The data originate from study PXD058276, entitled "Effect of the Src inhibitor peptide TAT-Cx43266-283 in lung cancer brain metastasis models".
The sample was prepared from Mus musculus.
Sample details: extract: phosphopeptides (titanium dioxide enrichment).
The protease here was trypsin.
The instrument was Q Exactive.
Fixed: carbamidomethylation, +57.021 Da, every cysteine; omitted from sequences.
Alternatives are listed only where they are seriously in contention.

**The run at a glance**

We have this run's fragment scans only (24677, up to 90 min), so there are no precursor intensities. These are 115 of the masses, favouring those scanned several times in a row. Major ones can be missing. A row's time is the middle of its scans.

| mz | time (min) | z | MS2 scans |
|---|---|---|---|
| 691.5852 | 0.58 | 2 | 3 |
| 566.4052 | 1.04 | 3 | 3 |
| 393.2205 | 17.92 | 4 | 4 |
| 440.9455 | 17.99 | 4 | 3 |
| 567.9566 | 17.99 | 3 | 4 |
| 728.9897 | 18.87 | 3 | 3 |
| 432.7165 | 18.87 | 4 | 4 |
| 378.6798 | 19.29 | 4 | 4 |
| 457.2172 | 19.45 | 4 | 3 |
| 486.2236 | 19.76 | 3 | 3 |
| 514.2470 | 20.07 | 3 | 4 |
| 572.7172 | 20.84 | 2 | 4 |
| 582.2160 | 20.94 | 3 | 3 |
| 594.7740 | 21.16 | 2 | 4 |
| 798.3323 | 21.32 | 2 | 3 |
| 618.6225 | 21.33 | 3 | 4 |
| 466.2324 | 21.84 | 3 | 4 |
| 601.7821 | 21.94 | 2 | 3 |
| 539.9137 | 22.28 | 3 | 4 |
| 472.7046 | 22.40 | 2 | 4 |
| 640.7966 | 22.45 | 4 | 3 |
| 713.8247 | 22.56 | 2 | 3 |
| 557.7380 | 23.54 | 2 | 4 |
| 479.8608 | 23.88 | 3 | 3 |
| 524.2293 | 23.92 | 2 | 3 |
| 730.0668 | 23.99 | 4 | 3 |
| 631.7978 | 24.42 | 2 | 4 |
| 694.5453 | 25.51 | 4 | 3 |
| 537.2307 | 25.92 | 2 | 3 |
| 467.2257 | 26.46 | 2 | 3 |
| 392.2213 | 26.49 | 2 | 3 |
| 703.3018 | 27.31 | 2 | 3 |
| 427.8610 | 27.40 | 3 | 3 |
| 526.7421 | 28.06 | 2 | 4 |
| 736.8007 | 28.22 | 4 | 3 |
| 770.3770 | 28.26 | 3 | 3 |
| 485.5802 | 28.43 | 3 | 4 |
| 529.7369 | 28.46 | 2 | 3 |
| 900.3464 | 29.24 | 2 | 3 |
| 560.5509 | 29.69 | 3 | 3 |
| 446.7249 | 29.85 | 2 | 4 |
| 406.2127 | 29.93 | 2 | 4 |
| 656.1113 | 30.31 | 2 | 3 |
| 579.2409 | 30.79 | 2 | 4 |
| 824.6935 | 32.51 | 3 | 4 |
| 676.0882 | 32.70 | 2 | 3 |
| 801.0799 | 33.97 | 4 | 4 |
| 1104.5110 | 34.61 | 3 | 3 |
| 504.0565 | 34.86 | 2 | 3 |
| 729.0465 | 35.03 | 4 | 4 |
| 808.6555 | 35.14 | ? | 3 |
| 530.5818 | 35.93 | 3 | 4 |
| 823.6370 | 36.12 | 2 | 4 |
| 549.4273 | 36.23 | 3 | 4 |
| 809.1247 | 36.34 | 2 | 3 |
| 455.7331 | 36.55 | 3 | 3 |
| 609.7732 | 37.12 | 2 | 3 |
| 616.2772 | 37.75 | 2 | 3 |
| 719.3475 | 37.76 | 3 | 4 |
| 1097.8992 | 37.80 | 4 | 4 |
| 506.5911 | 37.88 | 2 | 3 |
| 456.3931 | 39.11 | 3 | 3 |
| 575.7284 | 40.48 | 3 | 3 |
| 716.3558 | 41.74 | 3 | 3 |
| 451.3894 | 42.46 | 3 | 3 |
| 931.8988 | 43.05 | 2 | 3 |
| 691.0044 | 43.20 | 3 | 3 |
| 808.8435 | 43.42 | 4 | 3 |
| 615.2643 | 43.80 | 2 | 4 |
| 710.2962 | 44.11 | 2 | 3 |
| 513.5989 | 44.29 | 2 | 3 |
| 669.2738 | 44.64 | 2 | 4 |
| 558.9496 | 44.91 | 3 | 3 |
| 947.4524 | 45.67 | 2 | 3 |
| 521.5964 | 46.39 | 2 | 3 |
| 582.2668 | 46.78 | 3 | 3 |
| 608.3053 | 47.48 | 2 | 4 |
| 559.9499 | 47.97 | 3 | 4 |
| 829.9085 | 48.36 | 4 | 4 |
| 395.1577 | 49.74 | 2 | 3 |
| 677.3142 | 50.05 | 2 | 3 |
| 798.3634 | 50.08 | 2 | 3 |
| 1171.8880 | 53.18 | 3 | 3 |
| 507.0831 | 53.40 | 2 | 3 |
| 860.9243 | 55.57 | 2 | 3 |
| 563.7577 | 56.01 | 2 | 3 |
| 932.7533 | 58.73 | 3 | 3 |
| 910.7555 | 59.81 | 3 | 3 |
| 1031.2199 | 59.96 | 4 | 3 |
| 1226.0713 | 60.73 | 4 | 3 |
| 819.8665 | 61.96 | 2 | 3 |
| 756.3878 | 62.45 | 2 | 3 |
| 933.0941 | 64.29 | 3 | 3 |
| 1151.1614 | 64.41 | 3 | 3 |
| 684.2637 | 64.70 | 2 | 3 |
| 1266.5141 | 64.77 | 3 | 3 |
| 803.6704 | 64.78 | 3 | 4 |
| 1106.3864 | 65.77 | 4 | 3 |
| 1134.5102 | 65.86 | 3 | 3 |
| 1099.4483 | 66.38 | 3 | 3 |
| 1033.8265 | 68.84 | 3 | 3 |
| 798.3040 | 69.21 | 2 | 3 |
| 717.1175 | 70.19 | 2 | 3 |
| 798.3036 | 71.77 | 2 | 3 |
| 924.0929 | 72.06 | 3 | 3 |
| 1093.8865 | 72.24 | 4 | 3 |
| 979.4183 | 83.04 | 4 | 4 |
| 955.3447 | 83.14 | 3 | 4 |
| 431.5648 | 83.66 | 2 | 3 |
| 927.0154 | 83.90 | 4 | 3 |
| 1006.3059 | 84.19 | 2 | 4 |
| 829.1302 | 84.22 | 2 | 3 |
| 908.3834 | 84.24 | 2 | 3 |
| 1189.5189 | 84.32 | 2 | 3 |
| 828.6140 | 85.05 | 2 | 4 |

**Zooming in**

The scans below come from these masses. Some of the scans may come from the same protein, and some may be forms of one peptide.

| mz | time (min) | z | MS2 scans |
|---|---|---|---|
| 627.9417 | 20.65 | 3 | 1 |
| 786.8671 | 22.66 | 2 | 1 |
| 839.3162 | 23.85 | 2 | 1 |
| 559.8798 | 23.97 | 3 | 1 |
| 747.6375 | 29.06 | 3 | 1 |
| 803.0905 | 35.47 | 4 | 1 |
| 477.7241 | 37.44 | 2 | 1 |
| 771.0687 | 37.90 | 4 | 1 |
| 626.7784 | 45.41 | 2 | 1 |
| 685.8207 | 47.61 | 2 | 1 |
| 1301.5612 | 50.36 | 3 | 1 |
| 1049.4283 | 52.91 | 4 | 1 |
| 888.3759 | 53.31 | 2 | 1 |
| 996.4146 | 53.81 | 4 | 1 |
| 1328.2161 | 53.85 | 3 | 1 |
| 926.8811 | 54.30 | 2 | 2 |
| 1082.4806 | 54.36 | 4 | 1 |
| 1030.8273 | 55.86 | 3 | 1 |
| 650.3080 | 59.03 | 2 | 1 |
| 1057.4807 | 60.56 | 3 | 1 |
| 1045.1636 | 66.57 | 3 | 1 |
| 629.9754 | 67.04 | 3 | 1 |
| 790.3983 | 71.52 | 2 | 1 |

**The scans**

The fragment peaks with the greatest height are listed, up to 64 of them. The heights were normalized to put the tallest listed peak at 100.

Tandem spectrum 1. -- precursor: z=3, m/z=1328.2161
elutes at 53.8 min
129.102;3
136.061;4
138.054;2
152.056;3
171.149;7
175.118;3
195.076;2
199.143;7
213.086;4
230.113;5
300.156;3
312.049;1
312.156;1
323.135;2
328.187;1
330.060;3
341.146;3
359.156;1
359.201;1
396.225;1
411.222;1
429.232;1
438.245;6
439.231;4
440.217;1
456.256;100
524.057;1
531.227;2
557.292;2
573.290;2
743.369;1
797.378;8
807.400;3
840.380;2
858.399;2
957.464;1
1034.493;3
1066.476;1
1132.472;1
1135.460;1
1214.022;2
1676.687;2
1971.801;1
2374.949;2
Labelled peaks: 175.12 = y1 +R; 359.20 = y3 +PS; 456.26 = y4 +P; 797.38 = y7 +PED; 1132.47 = y10 +PAS[Phospho]; 199.14 = b2 +VV; 328.19 = b3 +E; 429.23 = b4 +T; 557.29 = b5 +Q; 743.37 = b6 +W; 858.40 = b7 +D; 957.46 = b8 +V; 438.25 = y4-H2O; 439.23 = y4-NH3; 1034.49 = y10-H3PO4; 1066.48 = y19-H3PO4++; 411.22 = b4-H2O; 840.38 = b7-H2O; 171.15 = a2; 213.09 = int DP; 230.11 = int TQ; 341.15 = int ETQ-H2O; 359.16 = int ETQ
Leading candidate: VVETQWDVSSAAS[Phospho]PESPEECARPEEPAS[Phospho]PEDPPSR (35%) or VVETQWDVSSAASPES[Phospho]PEECARPEEPAS[Phospho]PEDPPSR (25%) or VVETQWDVS[Phospho]SAASPESPEECARPEEPAS[Phospho]PEDPPSR (15%) or VVETQWDVSS[Phospho]AASPESPEECARPEEPAS[Phospho]PEDPPSR (15%)
These differ only in where the modification sits.
Protein: Kelch repeat and BTB domain-containing protein 11 (Kbtbd11, Q8BNW9)

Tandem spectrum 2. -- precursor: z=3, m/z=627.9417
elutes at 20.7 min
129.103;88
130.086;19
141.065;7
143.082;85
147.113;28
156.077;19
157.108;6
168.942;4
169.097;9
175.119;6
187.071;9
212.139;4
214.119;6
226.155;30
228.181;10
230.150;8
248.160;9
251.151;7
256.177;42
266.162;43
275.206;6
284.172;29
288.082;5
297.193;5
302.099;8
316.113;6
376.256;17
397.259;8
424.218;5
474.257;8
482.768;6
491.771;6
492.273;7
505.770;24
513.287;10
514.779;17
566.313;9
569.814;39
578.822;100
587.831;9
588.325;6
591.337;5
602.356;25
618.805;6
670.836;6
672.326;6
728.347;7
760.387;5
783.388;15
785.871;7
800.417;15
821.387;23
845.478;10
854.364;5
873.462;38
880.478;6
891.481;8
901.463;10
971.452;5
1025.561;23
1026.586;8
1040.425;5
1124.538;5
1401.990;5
Labelled peaks: 147.11 = y1 +K; 275.21 = y2 +K; 376.26 = y3 +T; 602.36 = y5 +PE; 143.08 = b2 +AA; 214.12 = b3 +A; 129.10 = y1-H2O; 130.09 = y1-NH3; 800.42 = y7-H3PO4; 1025.56 = y9-H3PO4; 513.29 = y9-H3PO4++; 670.84 = y12-H3PO4++; 728.35 = y13-H3PO4++; 785.87 = y14-H3PO4++; 821.39 = y15-H3PO4++; 288.08 = int DDG; 302.10 = int ADD; 316.11 = int GEE
Leading candidate: AAADDGEEPKS[Phospho]EPETKK (99%)
Protein: DNA repair nuclease/redox regulator APEX1 (Apex1, P28352)

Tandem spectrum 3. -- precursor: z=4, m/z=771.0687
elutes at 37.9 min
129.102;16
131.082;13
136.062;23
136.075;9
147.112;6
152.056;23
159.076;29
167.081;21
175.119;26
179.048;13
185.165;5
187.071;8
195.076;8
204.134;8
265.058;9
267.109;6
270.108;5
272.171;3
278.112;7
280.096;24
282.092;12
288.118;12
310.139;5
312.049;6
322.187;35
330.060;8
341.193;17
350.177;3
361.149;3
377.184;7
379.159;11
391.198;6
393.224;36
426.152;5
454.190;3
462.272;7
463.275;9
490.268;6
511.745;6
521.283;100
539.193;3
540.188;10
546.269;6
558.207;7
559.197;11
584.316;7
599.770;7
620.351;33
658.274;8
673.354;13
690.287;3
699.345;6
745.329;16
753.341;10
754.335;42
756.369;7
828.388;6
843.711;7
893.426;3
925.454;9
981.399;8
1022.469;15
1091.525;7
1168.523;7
Labelled peaks: 147.11 = y1 +K; 204.13 = y2 +G; 341.19 = y3 +H; 584.32 = y5 +KD; 699.35 = y6 +D; 350.18 = y6++; 159.08 = b2 +TG; 288.12 = b3 +E; 129.10 = y1-H2O; 540.19 = y9-NH3++; 599.77 = y11-H3PO4++; 754.34 = y14-H3PO4++; 270.11 = b3-H2O; 454.19 = b5-H3PO4; 131.08 = a2; 310.14 = int PPD; 546.27 = int PPHDV
Leading candidate: TGEPS[Phospho]PPHDVLHEPPDTVS[Phospho]DDDKDHGK (60%) or TGEPS[Phospho]PPHDVLHEPPDT[Phospho]VSDDDKDHGK (30%)
These differ only in where the modification sits.
Protein: RalA-binding protein 1 (Ralbp1, Q62172)

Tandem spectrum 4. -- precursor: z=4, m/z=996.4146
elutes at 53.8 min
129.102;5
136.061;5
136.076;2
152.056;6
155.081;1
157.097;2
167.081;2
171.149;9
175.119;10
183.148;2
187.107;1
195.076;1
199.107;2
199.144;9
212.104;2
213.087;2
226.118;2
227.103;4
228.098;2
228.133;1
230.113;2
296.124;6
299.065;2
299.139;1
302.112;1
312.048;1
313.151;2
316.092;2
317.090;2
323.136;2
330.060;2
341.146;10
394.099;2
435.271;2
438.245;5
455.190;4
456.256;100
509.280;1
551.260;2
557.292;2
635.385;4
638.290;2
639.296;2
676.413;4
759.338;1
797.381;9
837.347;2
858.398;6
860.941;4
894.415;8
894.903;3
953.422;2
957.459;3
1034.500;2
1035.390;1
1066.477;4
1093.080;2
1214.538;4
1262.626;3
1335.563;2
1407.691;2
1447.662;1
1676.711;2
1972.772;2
Labelled peaks: 175.12 = y1 +R; 456.26 = y4 +PPS; 797.38 = y7 +PED; 199.14 = b2 +VV; 557.29 = b5 +ETQ; 858.40 = b7 +WD; 957.46 = b8 +V; 438.25 = y4-H2O; 1034.50 = y10-H3PO4; 953.42 = y17-H3PO4++; 1066.48 = y19-H3PO4++; 171.15 = a2; 187.11 = int VS; 199.11 = int PE-CO; 212.10 = int TQ-H2O; 213.09 = int DP; 227.10 = int PE; 230.11 = int TQ; 302.11 = int WD; 394.10 = int S[Phospho]PE
Leading candidate: VVETQWDVSSAAS[Phospho]PESPEECARPEEPAS[Phospho]PEDPPSR (30%) or VVETQWDVSSAASPES[Phospho]PEECARPEEPAS[Phospho]PEDPPSR (25%) or VVETQWDVS[Phospho]SAASPESPEECARPEEPAS[Phospho]PEDPPSR (15%) or VVETQWDVSS[Phospho]AASPESPEECARPEEPAS[Phospho]PEDPPSR (15%)
These differ only in where the modification sits.
Protein: Kelch repeat and BTB domain-containing protein 11 (Kbtbd11, Q8BNW9)

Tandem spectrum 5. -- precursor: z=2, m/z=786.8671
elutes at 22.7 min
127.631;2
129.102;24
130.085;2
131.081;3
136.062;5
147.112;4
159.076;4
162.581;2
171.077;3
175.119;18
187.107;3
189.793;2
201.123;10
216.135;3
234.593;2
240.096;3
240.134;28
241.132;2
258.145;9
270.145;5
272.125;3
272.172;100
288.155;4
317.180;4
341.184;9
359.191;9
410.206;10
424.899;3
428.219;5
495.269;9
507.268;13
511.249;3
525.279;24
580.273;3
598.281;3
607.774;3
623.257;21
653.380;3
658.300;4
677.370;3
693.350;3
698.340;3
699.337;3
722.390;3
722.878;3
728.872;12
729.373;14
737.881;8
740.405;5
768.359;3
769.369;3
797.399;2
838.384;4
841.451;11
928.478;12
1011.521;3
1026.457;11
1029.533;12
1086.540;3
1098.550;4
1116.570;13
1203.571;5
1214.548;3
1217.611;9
Labelled peaks: 175.12 = y1 +R; 272.17 = y2 +P; 623.26 = y5 +PSS[Phospho]; 838.38 = y7 +SK; 1026.46 = y9 +ST; 1214.55 = y11 +ST; 607.77 = y11++; 658.30 = y12++ +T; 159.08 = b2 +AS; 258.15 = b3 +V; 359.19 = b4 +T; 525.28 = y5-H3PO4; 653.38 = y6-H3PO4; 740.41 = y7-H3PO4; 841.45 = y8-H3PO4; 928.48 = y9-H3PO4; 1217.61 = y12-H3PO4; 240.13 = b3-H2O; 341.18 = b4-H2O; 428.22 = b5-H2O; 1029.53 = b11-H2O; 1116.57 = b12-H2O; 1203.57 = b13-H3PO4; 131.08 = a2; 737.88 = parent-H3PO4++; 187.11 = int SV; 201.12 = int VT; 216.14 = int SK; 270.15 = int SVT-H2O; 288.16 = int SVT; 317.18 = int TSK
Leading candidate: ASVTSTSTSKPSS[Phospho]PR (95%)
Protein: ubiquitinyl hydrolase 1 (Usp31, E9Q6Y8)

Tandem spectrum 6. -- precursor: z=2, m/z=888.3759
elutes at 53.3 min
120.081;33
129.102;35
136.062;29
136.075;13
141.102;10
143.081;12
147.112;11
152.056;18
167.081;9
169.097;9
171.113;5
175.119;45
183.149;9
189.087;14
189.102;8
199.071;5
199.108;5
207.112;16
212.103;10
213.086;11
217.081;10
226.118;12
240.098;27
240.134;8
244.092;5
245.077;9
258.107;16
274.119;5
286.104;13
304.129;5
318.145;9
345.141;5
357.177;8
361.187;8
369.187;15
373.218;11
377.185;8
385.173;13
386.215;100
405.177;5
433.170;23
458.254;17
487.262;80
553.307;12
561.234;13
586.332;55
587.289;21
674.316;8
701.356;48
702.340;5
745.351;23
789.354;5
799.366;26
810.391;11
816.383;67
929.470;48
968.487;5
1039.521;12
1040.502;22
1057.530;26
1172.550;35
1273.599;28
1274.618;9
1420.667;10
Labelled peaks: 175.12 = y1 +R; 386.22 = y3 +PN; 487.26 = y4 +T; 586.33 = y5 +V; 701.36 = y6 +D; 816.38 = y7 +D; 929.47 = y8 +L; 1057.53 = y9 +Q; 1172.55 = y10 +D; 1273.60 = y11 +T; 1420.67 = y12 +F; 189.09 = b2 +TS; 369.19 = y3-NH3; 1039.52 = y9-H2O; 1040.50 = y9-NH3; 745.35 = y13-H3PO4++; 258.11 = b3-H3PO4; 405.18 = b4-H3PO4; 171.11 = int TP-CO; 199.07 = int TD-H2O; 199.11 = int TP; 212.10 = int PN; 217.08 = int TD; 244.09 = int DQ; 345.14 = int TDQ; 357.18 = int DQL; 120.08 = imm F
Leading candidate: TSS[Phospho]FTDQLDDVTPNR (98%)
Protein: Golgin subfamily A member 4 (Golga4, Q91VW5)

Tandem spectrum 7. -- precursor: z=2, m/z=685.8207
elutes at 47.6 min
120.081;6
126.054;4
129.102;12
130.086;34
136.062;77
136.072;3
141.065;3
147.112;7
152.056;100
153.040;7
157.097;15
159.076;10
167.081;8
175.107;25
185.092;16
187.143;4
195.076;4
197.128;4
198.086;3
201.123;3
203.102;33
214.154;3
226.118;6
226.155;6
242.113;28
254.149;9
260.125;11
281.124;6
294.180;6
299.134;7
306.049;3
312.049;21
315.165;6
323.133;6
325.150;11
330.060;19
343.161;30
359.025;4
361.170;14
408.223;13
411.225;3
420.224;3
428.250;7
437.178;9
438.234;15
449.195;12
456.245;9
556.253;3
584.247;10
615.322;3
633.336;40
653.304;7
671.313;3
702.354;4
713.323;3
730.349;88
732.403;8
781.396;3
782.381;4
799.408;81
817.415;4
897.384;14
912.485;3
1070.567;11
Labelled peaks: 147.11 = y1 +K; 294.18 = y2 +F; 408.22 = y3 +N; 633.34 = y5 +PQ; 897.38 = y7 +PS[Phospho]; 449.20 = y7++; 203.10 = b2 +TT; 260.13 = b3 +G; 361.17 = b4 +T; 129.10 = y1-H2O; 130.09 = y1-NH3; 702.35 = y6-H3PO4; 799.41 = y7-H3PO4; 912.49 = y8-H3PO4; 1070.57 = y10-H3PO4; 185.09 = b2-H2O; 242.11 = b3-H2O; 343.16 = b4-H2O; 456.25 = b5-H2O; 175.11 = a2; 141.07 = int TG-H2O; 159.08 = int TG; 226.12 = int PQ; 120.08 = imm F
Leading candidate: TTGTLPS[Phospho]PQNFK (99%)
Protein: MAGUK p55 subfamily member 3 (Mpp3, O88910)

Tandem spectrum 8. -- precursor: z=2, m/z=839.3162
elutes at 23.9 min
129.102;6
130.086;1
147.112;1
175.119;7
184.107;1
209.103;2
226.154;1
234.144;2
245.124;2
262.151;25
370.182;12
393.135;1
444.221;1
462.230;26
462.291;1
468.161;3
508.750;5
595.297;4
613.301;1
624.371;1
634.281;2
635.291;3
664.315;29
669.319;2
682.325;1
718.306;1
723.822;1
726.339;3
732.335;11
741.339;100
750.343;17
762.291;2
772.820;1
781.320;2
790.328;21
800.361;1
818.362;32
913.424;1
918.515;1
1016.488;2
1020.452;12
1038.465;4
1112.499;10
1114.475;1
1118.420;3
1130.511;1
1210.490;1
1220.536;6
Labelled peaks: 175.12 = y1 +R; 262.15 = y2 +S; 462.23 = y4 +AE; 634.28 = y6 +GD; 818.36 = y8 +PS; 468.16 = b4; 245.12 = y2-NH3; 444.22 = y4-H2O; 800.36 = y8-H2O; 1112.50 = y11-H3PO4; 718.31 = y13-H3PO4++; 370.18 = b4-H3PO4; 595.30 = b6-H3PO4; 762.29 = b7-H3PO4; 1118.42 = b11-H3PO4; 790.33 = parent-H3PO4++
Leading candidate: SGS[Phospho]RPQS[Phospho]PSGDAESR (70%) or S[Phospho]GSRPQS[Phospho]PSGDAESR (25%)
These differ only in where the modification sits.
Protein: Kelch repeat and BTB domain-containing protein 11 (Kbtbd11, Q8BNW9)

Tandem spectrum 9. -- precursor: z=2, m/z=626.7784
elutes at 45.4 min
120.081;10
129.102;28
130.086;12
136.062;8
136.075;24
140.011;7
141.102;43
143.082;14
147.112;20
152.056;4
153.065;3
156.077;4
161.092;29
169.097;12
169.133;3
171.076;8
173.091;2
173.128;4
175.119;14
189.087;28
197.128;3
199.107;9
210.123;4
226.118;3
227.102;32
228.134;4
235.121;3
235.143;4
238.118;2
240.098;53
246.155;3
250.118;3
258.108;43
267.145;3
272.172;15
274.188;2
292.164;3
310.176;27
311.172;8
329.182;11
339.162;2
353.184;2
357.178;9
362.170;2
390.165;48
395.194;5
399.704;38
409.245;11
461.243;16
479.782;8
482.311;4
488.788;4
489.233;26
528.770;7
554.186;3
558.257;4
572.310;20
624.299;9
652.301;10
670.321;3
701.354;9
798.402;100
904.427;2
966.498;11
Labelled peaks: 147.11 = y1 +K; 310.18 = y2 +Y; 409.25 = y3 +V; 572.31 = y4 +Y; 701.35 = y5 +E; 798.40 = y6 +P; 399.70 = y6++; 189.09 = b2 +TS; 129.10 = y1-H2O; 130.09 = y1-NH3; 292.16 = y2-H2O; 966.50 = y8-H3PO4; 171.08 = b2-H2O; 258.11 = b3-H3PO4; 357.18 = b4-H3PO4; 161.09 = a2; 169.13 = int VP-CO; 197.13 = int VP; 199.11 = int PE-CO; 227.10 = int PE; 390.17 = int PEY; 489.23 = int VPEY; 652.30 = int PEYVY; 136.08 = imm Y
Leading candidate: TSS[Phospho]VPEYVYK (90%) or TS[Phospho]SVPEYVYK (5%)
These differ only in where the modification sits.
Protein: Plakophilin-2 (Pkp2, Q9CQ73)

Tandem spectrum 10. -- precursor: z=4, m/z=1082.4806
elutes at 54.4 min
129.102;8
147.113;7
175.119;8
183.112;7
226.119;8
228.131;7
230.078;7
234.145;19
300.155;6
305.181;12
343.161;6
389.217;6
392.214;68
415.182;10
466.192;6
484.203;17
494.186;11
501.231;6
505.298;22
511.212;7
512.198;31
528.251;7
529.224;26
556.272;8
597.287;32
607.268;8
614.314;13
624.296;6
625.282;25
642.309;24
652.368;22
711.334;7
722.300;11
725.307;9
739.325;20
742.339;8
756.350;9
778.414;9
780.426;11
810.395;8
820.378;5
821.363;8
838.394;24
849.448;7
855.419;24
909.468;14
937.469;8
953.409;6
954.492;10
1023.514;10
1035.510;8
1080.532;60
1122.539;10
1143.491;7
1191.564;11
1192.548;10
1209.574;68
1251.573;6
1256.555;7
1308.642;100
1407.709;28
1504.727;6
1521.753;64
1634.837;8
Labelled peaks: 175.12 = y1 +R; 389.22 = y3 +VD; 778.41 = y6 +FEI; 849.45 = y7 +A; 1035.51 = y9 +GE; 1122.54 = y10 +S; 1251.57 = y11 +E; 528.25 = b5; 614.31 = y5-NH3; 953.41 = b17-H3PO4++; 1143.49 = b21-H3PO4++; 1256.56 = b23-H3PO4++
Leading candidate: RAGQDS[Phospho]EPEPEREPESEPGPEPEPQAGLESGEAFEIVDR (80%) or RAGQDSEPEPEREPES[Phospho]EPGPEPEPQAGLESGEAFEIVDR (10%)
These differ only in where the modification sits.
Protein: RUN and FYVE domain-containing protein 1 (Rufy1, Q8BIJ7)
Probable co-eluting peptide: LGEDNINVVEGNEQFISASK [z=2] - 147.11 = y1; 234.15 = y2; 300.16 = b3; 305.18 = y3; 392.21 = y4; 415.18 = b4; 505.30 = y5; 529.22 = b5; 642.31 = b6; 652.37 = y6; 756.35 = b7; 780.43 = y7; 855.42 = b8; 909.47 = y8; 954.49 = b9; 1023.51 = y9; 1080.53 = y10; 1209.57 = y11; 1308.64 = y12; 1407.71 = y13; 1521.75 = y14; 1634.84 = y15

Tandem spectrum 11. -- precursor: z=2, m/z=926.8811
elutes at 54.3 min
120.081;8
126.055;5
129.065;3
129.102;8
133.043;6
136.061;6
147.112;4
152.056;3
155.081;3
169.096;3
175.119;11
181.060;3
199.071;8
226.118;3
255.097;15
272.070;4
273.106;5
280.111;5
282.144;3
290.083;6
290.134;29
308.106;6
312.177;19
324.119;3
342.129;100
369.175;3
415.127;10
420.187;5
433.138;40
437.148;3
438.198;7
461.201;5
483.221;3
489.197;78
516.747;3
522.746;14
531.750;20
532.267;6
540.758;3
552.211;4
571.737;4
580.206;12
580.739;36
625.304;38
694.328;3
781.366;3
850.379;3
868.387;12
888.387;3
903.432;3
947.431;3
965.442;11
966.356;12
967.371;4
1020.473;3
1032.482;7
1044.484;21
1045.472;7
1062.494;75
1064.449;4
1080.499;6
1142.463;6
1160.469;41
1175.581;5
Labelled peaks: 175.12 = y1 +R; 312.18 = y2 +H; 625.30 = y5 +PSE; 1160.47 = y10; 580.74 = y10++; 273.11 = b2 +[Acetyl]-TE; 433.14 = b3 +C; 580.21 = b4 +F; 694.33 = y6-H3PO4; 868.39 = y8-H3PO4; 965.44 = y9-H3PO4; 483.22 = y9-H3PO4++; 1062.49 = y10-H3PO4; 1142.46 = y10-H2O; 531.75 = y10-H3PO4++; 571.74 = y10-H2O++; 1175.58 = y11-H3PO4; 255.10 = b2-H2O; 415.13 = b3-H2O; 552.21 = a4; 280.11 = int CF-CO; 282.14 = int PPS; 308.11 = int CF; 369.18 = int PPSS; 437.15 = int ECF; 120.08 = imm F; 133.04 = imm C(cam)
Leading candidate: [Acetyl]-TECFLPPSSS[Phospho]PSEHR (95%)
Protein: RalA-binding protein 1 (Ralbp1, Q62172)

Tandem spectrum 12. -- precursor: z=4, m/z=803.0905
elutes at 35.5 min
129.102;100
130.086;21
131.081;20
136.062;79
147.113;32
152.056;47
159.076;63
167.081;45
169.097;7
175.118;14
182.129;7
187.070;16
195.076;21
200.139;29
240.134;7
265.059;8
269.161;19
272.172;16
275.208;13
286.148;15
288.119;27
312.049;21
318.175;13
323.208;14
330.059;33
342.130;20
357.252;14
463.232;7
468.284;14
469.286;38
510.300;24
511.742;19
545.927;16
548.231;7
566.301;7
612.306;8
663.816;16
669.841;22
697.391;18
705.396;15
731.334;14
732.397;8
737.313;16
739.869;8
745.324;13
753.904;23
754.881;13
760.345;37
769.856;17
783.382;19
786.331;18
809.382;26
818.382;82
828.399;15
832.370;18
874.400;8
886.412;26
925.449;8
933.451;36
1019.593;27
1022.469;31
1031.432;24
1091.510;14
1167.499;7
Labelled peaks: 147.11 = y1 +K; 275.21 = y2 +K; 469.29 = y4 +HG; 159.08 = b2 +TG; 288.12 = b3 +E; 129.10 = y1-H2O; 130.09 = y1-NH3; 566.30 = y5-H2O; 663.82 = y12-H3PO4++; 769.86 = y14-H3PO4++; 818.38 = y15-H3PO4++; 131.08 = a2
Leading candidate: TGEPS[Phospho]PPHDVLHEPPDTVS[Phospho]DDDKDHGKK (55%) or TGEPS[Phospho]PPHDVLHEPPDT[Phospho]VSDDDKDHGKK (35%)
These differ only in where the modification sits.
Protein: RalA-binding protein 1 (Ralbp1, Q62172)

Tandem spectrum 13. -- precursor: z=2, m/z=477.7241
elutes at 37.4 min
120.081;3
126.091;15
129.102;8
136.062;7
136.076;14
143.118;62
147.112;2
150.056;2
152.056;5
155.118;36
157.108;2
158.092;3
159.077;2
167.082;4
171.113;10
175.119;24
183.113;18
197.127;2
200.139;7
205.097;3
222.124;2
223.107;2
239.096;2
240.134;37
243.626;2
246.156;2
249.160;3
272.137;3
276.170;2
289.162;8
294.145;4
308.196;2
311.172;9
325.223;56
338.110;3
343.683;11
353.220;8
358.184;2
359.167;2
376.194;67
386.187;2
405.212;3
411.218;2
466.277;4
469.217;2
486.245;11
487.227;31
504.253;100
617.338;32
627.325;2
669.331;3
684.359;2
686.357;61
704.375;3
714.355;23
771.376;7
Labelled peaks: 175.12 = y1 +R; 289.16 = y2 +N; 376.19 = y3 +S; 504.25 = y4 +Q; 617.34 = y5 +L; 171.11 = b2 +GL; 338.11 = b3 +S[Phospho]; 157.11 = y1-H2O; 158.09 = y1-NH3; 272.14 = y2-NH3; 358.18 = y3-H2O; 359.17 = y3-NH3; 486.25 = y4-H2O; 487.23 = y4-NH3; 243.63 = y4-H2O++; 686.36 = y6-H3PO4; 343.68 = y6-H3PO4++; 240.13 = b3-H3PO4; 353.22 = b4-H3PO4; 143.12 = a2
Leading candidate: GLS[Phospho]LQSNR (99%)
Protein: Fasciculation and elongation protein zeta-1 (Fez1, Q8K0X8)

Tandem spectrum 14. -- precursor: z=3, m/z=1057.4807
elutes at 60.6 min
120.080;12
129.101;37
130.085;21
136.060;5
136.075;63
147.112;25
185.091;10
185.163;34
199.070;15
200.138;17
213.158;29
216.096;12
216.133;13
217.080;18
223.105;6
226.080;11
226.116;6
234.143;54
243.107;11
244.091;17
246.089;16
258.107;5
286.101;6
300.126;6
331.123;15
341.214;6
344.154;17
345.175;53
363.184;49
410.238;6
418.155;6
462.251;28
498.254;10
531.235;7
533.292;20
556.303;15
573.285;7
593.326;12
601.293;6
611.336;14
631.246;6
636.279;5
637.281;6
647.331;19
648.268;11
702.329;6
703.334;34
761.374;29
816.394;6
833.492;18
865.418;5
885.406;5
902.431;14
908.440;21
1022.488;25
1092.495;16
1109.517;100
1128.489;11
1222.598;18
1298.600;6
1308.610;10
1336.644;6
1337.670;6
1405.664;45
Labelled peaks: 147.11 = y1 +K; 234.14 = y2 +S; 363.18 = y3 +E; 462.25 = y4 +V; 533.29 = y5 +A; 647.33 = y6 +N; 761.37 = y7 +N; 908.44 = y8 +F; 1022.49 = y9 +N; 1109.52 = y10 +S; 1222.60 = y11 +I; 1336.64 = y12 +N; 213.16 = b2 +VI; 556.30 = b5 +TNQ; 129.10 = y1-H2O; 130.09 = y1-NH3; 216.13 = y2-H2O; 345.18 = y3-H2O; 1092.50 = y10-NH3; 410.24 = b4-H2O; 816.39 = b7-NH3; 902.43 = b8-H3PO4; 185.16 = a2; 199.07 = int SE-H2O; 216.10 = int TN; 217.08 = int SE; 226.08 = int EN-H2O; 243.11 = int NQ; 244.09 = int EN; 300.13 = int NNA; 331.12 = int SEN; 344.15 = int TNQ; 418.16 = int SSEN; 120.08 = imm F; 136.08 = imm Y
Leading candidate: VITNQYNS[Phospho]PTGLYSSENISNFNNAVESK (70%) or VITNQYNSPTGLYS[Phospho]SENISNFNNAVESK (15%) or VITNQYNSPTGLYSS[Phospho]ENISNFNNAVESK (10%)
These differ only in where the modification sits.
Protein: PDZ and LIM domain protein 1 (Pdlim1, O70400)

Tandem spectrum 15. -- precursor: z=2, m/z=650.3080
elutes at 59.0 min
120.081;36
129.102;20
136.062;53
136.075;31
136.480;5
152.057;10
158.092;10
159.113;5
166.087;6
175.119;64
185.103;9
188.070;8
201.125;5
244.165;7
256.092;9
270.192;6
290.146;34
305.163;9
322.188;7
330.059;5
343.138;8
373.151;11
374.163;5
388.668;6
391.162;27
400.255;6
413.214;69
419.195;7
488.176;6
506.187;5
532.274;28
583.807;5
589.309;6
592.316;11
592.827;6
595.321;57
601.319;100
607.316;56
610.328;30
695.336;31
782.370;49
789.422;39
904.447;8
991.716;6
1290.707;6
Labelled peaks: 175.12 = y1 +R; 290.15 = y2 +D; 532.27 = y5 +GGK; 601.32 = b6; 158.09 = y1-NH3
Leading candidate: KQSGLSS[Phospho]GGKDR (10%) or KQS[Phospho]GLSSGGKDR (10%) or KQSGLS[Phospho]SGGKDR (10%) or none of these (70%)
These differ only in where the modification sits.
Protein: Voltage-gated potassium channel subunit beta-1 (Kcnab1, A0A5F8MPK0), if the peptide is right

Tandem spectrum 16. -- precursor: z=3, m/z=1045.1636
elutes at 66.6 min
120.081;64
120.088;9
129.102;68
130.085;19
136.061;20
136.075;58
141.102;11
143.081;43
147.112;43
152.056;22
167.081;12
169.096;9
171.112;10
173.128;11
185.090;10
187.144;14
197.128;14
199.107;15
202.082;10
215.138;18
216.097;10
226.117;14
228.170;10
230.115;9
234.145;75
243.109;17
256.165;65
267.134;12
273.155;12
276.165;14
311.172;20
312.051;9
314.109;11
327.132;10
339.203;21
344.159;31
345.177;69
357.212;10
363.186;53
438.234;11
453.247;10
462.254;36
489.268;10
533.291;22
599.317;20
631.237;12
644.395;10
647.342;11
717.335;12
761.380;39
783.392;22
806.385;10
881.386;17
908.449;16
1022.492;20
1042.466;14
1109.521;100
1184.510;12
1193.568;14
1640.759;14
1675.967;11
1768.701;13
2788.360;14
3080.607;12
Labelled peaks: 147.11 = y1 +K; 234.15 = y2 +S; 363.19 = y3 +E; 462.25 = y4 +V; 533.29 = y5 +A; 647.34 = y6 +N; 761.38 = y7 +N; 908.45 = y8 +F; 1022.49 = y9 +N; 1109.52 = y10 +S; 143.08 = b1 +[Carbamyl]-V; 256.17 = b2 +I; 357.21 = b3 +T; 599.32 = b5 +NQ; 129.10 = y1-H2O; 130.09 = y1-NH3; 345.18 = y3-H2O; 339.20 = b3-H2O; 453.25 = b4-H2O; 228.17 = a2; 167.08 = int SP-H2O; 171.11 = int GL; 185.09 = int SP; 187.14 = int IT-CO; 197.13 = int IT-H2O; 199.11 = int PT; 202.08 = int NS; 215.14 = int IT; 216.10 = int TN; 243.11 = int NQ; 120.08 = imm F; 136.08 = imm Y
Leading candidate: [Carbamyl]-VITNQYNSPTGLYSSENISNFNNAVESK (85%) or none of these (15%)
Protein: PDZ and LIM domain protein 1 (Pdlim1, O70400)

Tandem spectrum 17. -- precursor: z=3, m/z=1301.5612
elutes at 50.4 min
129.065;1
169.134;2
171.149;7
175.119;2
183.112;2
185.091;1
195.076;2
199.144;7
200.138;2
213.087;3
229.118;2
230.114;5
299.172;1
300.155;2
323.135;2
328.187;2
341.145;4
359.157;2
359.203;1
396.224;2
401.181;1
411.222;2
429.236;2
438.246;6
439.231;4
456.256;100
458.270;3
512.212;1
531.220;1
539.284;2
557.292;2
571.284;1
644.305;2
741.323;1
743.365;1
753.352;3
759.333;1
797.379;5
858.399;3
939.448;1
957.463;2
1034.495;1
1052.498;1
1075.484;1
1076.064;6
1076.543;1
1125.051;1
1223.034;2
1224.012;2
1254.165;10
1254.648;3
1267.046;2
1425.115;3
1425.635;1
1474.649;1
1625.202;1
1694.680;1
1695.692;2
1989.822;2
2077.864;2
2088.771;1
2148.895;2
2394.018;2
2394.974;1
Labelled peaks: 175.12 = y1 +R; 359.20 = y3 +PS; 456.26 = y4 +P; 571.28 = y5 +D; 797.38 = y7 +PE; 1052.50 = y10 +PAS; 1075.48 = y19++; 199.14 = b2 +VV; 328.19 = b3 +E; 429.24 = b4 +T; 557.29 = b5 +Q; 743.37 = b6 +W; 858.40 = b7 +D; 957.46 = b8 +V; 438.25 = y4-H2O; 439.23 = y4-NH3; 1034.50 = y10-H2O; 1223.03 = y22-H3PO4++; 411.22 = b4-H2O; 539.28 = b5-H2O; 1425.64 = b26-H3PO4++; 171.15 = a2; 185.09 = int SP; 213.09 = int DP; 229.12 = int VE; 230.11 = int TQ; 341.15 = int ETQ-H2O; 359.16 = int ETQ; 401.18 = int WDV; 531.22 = int TQWD
Leading candidate: VVETQWDVSSAASPES[Phospho]PEECARPEEPASPEDPPSR (75%) or VVETQWDVSSAAS[Phospho]PESPEECARPEEPASPEDPPSR (5%) or none of these (20%)
These differ only in where the modification sits.
Protein: Kelch repeat and BTB domain-containing protein 11 (Kbtbd11, Q8BNW9)

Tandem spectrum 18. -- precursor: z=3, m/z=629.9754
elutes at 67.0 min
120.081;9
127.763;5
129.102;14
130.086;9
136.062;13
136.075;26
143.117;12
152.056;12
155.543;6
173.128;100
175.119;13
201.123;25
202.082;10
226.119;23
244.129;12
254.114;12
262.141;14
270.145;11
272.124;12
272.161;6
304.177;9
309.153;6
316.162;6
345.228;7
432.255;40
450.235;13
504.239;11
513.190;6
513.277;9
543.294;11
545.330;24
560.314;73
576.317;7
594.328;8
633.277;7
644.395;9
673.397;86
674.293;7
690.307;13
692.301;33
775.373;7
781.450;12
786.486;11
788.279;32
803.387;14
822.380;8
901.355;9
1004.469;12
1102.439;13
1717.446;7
Labelled peaks: 175.12 = y1 +R; 345.23 = y3 +GI; 432.26 = y4 +S; 560.31 = y5 +Q; 673.40 = y6 +L; 786.49 = y7 +I; 304.18 = b2 +RF; 788.28 = b6; 901.36 = b7 +I; 1102.44 = b9 +SN; 543.29 = y5-NH3; 504.24 = b4-H3PO4; 633.28 = b5-H3PO4; 690.31 = b6-H3PO4; 803.39 = b7-H3PO4; 1004.47 = b9-H3PO4; 173.13 = int IS-CO; 201.12 = int IS; 202.08 = int SN; 120.08 = imm F
Leading candidate: RFS[Phospho]MEGISNILQSGIR (99%)
Protein: Fasciculation and elongation protein zeta-1 (Fez1, Q8K0X8)

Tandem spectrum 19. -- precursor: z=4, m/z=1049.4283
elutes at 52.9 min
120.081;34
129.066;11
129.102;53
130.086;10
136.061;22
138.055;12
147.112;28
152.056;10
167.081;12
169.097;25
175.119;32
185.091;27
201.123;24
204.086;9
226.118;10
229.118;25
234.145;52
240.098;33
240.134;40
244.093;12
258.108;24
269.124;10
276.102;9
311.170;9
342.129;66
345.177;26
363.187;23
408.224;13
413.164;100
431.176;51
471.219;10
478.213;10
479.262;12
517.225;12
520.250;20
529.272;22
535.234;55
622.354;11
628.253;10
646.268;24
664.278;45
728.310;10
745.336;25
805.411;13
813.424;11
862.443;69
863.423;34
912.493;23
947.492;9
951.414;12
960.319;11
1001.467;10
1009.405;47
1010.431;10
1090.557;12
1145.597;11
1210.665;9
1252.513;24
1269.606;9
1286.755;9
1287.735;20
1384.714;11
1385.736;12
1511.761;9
Labelled peaks: 147.11 = y1 +K; 234.15 = y2 +S; 363.19 = y3 +E; 478.21 = y4 +D; 535.23 = y5 +G; 664.28 = y6 +E; 960.32 = y8 +S[Phospho]E; 229.12 = b2 +VE; 646.27 = b6; 745.34 = b7 +V; 129.10 = y1-H2O; 130.09 = y1-NH3; 345.18 = y3-H2O; 517.23 = y5-H2O; 1009.41 = y9-H3PO4; 628.25 = b6-H2O; 728.31 = b7-NH3; 201.12 = a2; 258.11 = int AAD; 311.17 = int NVP; 520.25 = int PSPTH; 120.08 = imm F
Leading candidate: VESSENVPSPTHPPVVINAADDDEDDDDQFS[Phospho]EEGDESK (90%)
Protein: Zinc finger CCCH domain-containing protein 11A (Zc3h11a, Q6NZF1)

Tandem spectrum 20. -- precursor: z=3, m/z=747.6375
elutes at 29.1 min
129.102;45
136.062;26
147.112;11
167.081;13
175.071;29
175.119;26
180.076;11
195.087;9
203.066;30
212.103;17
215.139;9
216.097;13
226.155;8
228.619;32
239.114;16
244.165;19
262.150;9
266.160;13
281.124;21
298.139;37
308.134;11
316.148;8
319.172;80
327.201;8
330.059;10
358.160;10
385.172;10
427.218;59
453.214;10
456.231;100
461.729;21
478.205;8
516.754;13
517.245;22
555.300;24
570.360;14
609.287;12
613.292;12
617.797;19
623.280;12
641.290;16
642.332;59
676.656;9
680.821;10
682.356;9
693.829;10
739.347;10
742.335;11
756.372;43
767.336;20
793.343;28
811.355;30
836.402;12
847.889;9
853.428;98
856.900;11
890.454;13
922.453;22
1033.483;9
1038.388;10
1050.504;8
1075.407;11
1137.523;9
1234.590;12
Labelled peaks: 175.12 = y1 +R; 262.15 = y2 +S; 319.17 = y3 +G; 456.23 = y4 +H; 228.62 = y4++; 555.30 = y5 +V; 642.33 = y6 +S; 756.37 = y7 +N; 853.43 = y8 +P; 427.22 = y8++; 203.07 = b2 +DS; 316.15 = b3 +L; 641.29 = b6 +STH; 742.34 = b7 +T; 739.35 = y7-NH3; 836.40 = y8-NH3; 922.45 = y9-H3PO4; 461.73 = y9-H3PO4++; 1050.50 = y10-H3PO4; 1234.59 = y12-H3PO4; 617.80 = y12-H3PO4++; 298.14 = b3-H2O; 385.17 = b4-H2O; 623.28 = b6-H2O; 811.36 = b8-H3PO4; 1075.41 = b10-H2O; 175.07 = a2; 613.29 = a6; 195.09 = int HG; 212.10 = int PN; 216.10 = int SQ; 239.11 = int TH
Leading candidate: DSLSTHTS[Phospho]PSQS[Phospho]PNSVHGSR (98%)
Protein: Rabenosyn-5 (Rbsn, Q80Y56)

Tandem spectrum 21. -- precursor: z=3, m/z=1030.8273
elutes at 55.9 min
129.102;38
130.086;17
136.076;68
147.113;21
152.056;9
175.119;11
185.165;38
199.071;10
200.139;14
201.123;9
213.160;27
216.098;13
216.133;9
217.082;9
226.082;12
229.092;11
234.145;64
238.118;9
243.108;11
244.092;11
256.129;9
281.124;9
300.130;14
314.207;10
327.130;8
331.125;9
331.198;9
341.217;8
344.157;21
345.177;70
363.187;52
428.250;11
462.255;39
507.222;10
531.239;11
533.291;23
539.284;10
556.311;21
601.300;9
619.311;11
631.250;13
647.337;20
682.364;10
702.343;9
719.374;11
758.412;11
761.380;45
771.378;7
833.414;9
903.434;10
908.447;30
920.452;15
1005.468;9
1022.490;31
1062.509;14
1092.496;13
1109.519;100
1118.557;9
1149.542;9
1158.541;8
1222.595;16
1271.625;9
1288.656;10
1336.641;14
Compared with scan 16, this peptide measures about 43.01 Da lighter. Recurring here: that scan's y3, y4, y5, y6, y7, y8, y9 and y10. Moved by the same mass: scan 16's b2 to 213.16, b3 to 314.21, b5 to 556.31.
Labelled peaks: 147.11 = y1 +K; 234.15 = y2 +S; 363.19 = y3 +E; 462.26 = y4 +V; 533.29 = y5 +A; 647.34 = y6 +N; 761.38 = y7 +N; 908.45 = y8 +F; 1022.49 = y9 +N; 1109.52 = y10 +S; 1222.60 = y11 +I; 1336.64 = y12 +N; 213.16 = b2 +VI; 314.21 = b3 +T; 428.25 = b4 +N; 556.31 = b5 +Q; 719.37 = b6 +Y; 833.41 = b7 +N; 920.45 = b8 +S; 1118.56 = b10 +PT; 1288.66 = b12 +GL; 129.10 = y1-H2O; 130.09 = y1-NH3; 216.13 = y2-H2O; 345.18 = y3-H2O; 1005.47 = y9-NH3; 1092.50 = y10-NH3; 539.28 = b5-NH3; 702.34 = b6-NH3; 1158.54 = b11-NH3; 1271.63 = b12-NH3; 185.17 = a2; 199.07 = int SE-H2O; 201.12 = int IS; 216.10 = int TN; 217.08 = int SE; 226.08 = int EN-H2O; 229.09 = int NN; 238.12 = int PTG-H2O; 243.11 = int NQ; 244.09 = int EN; 256.13 = int PTG; 300.13 = int NNA; 331.13 = int SEN; 344.16 = int TNQ; 507.22 = int TNQY; 619.31 = int PTGLYS; 136.08 = imm Y
Leading candidate: VITNQYNSPTGLYSSENISNFNNAVESK (99%)
Protein: PDZ and LIM domain protein 1 (Pdlim1, O70400)

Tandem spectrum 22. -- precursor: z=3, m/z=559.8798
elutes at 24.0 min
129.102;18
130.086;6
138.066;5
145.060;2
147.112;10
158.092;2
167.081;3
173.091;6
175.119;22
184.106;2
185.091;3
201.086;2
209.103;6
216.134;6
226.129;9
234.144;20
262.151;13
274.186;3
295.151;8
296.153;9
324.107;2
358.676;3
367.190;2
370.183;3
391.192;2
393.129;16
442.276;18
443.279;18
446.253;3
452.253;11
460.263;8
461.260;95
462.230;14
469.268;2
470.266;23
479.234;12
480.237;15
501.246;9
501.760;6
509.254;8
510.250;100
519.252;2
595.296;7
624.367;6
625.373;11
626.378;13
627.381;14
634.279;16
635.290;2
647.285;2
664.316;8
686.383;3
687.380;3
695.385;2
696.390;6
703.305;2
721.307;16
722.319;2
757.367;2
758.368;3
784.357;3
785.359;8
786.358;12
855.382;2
Labelled peaks: 175.12 = y1 +R; 262.15 = y2 +S; 391.19 = y3 +E; 462.23 = y4 +A; 634.28 = y6 +GD; 721.31 = y7 +S; 145.06 = b2 +SG; 158.09 = y1-NH3; 703.31 = y7-H2O; 370.18 = b4-H3PO4; 595.30 = b6-H3PO4
Leading candidate: SGS[Phospho]RPQS[Phospho]PSGDAESR (60%) or S[Phospho]GSRPQS[Phospho]PSGDAESR (25%)
These differ only in where the modification sits.
Protein: Kelch repeat and BTB domain-containing protein 11 (Kbtbd11, Q8BNW9)

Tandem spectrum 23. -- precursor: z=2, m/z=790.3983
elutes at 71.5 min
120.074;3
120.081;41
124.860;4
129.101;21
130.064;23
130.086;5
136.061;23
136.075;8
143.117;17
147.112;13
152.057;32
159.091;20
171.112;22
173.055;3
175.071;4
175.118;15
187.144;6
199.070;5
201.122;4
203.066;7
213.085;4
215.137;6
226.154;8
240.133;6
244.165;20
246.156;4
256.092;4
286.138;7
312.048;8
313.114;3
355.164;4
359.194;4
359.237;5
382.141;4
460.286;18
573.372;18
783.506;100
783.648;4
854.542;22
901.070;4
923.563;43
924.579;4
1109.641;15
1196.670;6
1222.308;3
Labelled peaks: 175.12 = y1 +R; 246.16 = y2 +A; 359.24 = y3 +L; 460.29 = y4 +T; 573.37 = y5 +L; 783.51 = y7 +PI; 854.54 = y8 +A; 171.11 = b2 +VA; 286.14 = b3 +D; 923.56 = y9-H3PO4; 1109.64 = y10-H3PO4; 1196.67 = y11-H3PO4; 355.16 = b4-H2O; 143.12 = a2; 175.07 = int DS-CO; 187.14 = int LT-CO; 203.07 = int DS; 215.14 = int LT; 159.09 = imm W
Leading candidate: VADSWS[Phospho]APILTLAR (99%)
Protein: RUN and FYVE domain-containing protein 1 (Rufy1, Q8BIJ7)

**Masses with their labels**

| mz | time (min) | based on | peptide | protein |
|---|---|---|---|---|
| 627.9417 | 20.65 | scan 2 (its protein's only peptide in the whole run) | AAADDGEEPKS[Phospho]EPETKK | Apex1 (rests on one peptide) |
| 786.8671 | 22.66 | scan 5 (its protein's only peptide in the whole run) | ASVTSTSTSKPSS[Phospho]PR | Usp31 (rests on one peptide) |
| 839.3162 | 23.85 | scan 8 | SGS[Phospho]RPQS[Phospho]PSGDAESR (site uncertain) | Kbtbd11 |
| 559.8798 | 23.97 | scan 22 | SGS[Phospho]RPQS[Phospho]PSGDAESR (site uncertain) | Kbtbd11 |
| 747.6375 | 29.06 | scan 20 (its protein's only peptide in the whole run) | DSLSTHTS[Phospho]PSQS[Phospho]PNSVHGSR | Rbsn (rests on one peptide) |
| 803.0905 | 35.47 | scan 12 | TGEPS[Phospho]PPHDVLHEPPDTVS[Phospho]DDDKDHGKK (site uncertain) | Ralbp1 |
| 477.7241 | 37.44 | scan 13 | GLS[Phospho]LQSNR | Fez1 |
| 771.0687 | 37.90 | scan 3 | TGEPS[Phospho]PPHDVLHEPPDTVS[Phospho]DDDKDHGK (site uncertain) | Ralbp1 |
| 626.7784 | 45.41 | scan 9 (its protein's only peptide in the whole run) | TSS[Phospho]VPEYVYK (site uncertain) | Pkp2 (rests on one peptide) |
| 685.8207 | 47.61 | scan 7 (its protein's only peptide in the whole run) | TTGTLPS[Phospho]PQNFK | Mpp3 (rests on one peptide) |
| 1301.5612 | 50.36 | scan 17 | VVETQWDVSSAASPES[Phospho]PEECARPEEPASPEDPPSR (site uncertain) | Kbtbd11 |
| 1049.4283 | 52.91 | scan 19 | VESSENVPSPTHPPVVINAADDDEDDDDQFS[Phospho]EEGDESK | Zc3h11a |
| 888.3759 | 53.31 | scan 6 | TSS[Phospho]FTDQLDDVTPNR | Golga4 |
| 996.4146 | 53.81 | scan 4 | VVETQWDVSSAAS[Phospho]PESPEECARPEEPAS[Phospho]PEDPPSR (site uncertain) | Kbtbd11 |
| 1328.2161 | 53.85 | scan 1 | VVETQWDVSSAAS[Phospho]PESPEECARPEEPAS[Phospho]PEDPPSR (site uncertain) | Kbtbd11 |
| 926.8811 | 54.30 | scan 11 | [Acetyl]-TECFLPPSSS[Phospho]PSEHR | Ralbp1 |
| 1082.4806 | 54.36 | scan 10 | RAGQDS[Phospho]EPEPEREPESEPGPEPEPQAGLESGEAFEIVDR (site uncertain) | Rufy1 |
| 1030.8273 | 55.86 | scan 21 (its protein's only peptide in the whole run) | VITNQYNSPTGLYSSENISNFNNAVESK | Pdlim1 (rests on one peptide) |
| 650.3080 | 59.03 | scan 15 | KQSGLSS[Phospho]GGKDR (only a guess) | Kcnab1, if the peptide is right |
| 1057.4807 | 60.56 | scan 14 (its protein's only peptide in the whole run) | VITNQYNS[Phospho]PTGLYSSENISNFNNAVESK (site uncertain) | Pdlim1 (rests on one peptide) |
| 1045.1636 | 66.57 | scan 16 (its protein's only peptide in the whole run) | [Carbamyl]-VITNQYNSPTGLYSSENISNFNNAVESK | Pdlim1 (rests on one peptide) |
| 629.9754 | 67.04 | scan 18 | RFS[Phospho]MEGISNILQSGIR | Fez1 |
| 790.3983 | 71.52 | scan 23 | VADSWS[Phospho]APILTLAR | Rufy1 |

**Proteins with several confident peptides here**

- Scans 1, 4, 8, 17 and 22: 2 peptides of Kelch repeat and BTB domain-containing protein 11 (Kbtbd11, Q8BNW9). These scans cover residues 80-114 and 314-328 of its 633 residues.
- Scans 3, 11 and 12: 3 peptides of RalA-binding protein 1 (Ralbp1, Q62172). These scans cover residues 2-16 and 44-71 of its 648 residues.
- Scans 10 and 23: 2 peptides of RUN and FYVE domain-containing protein 1 (Rufy1, Q8BIJ7). These scans cover residues 9-47 and 64-77 of its 712 residues.
- Scans 13 and 18: 2 peptides of Fasciculation and elongation protein zeta-1 (Fez1, Q8K0X8). These scans cover residues 296-303 and 314-329 of its 392 residues.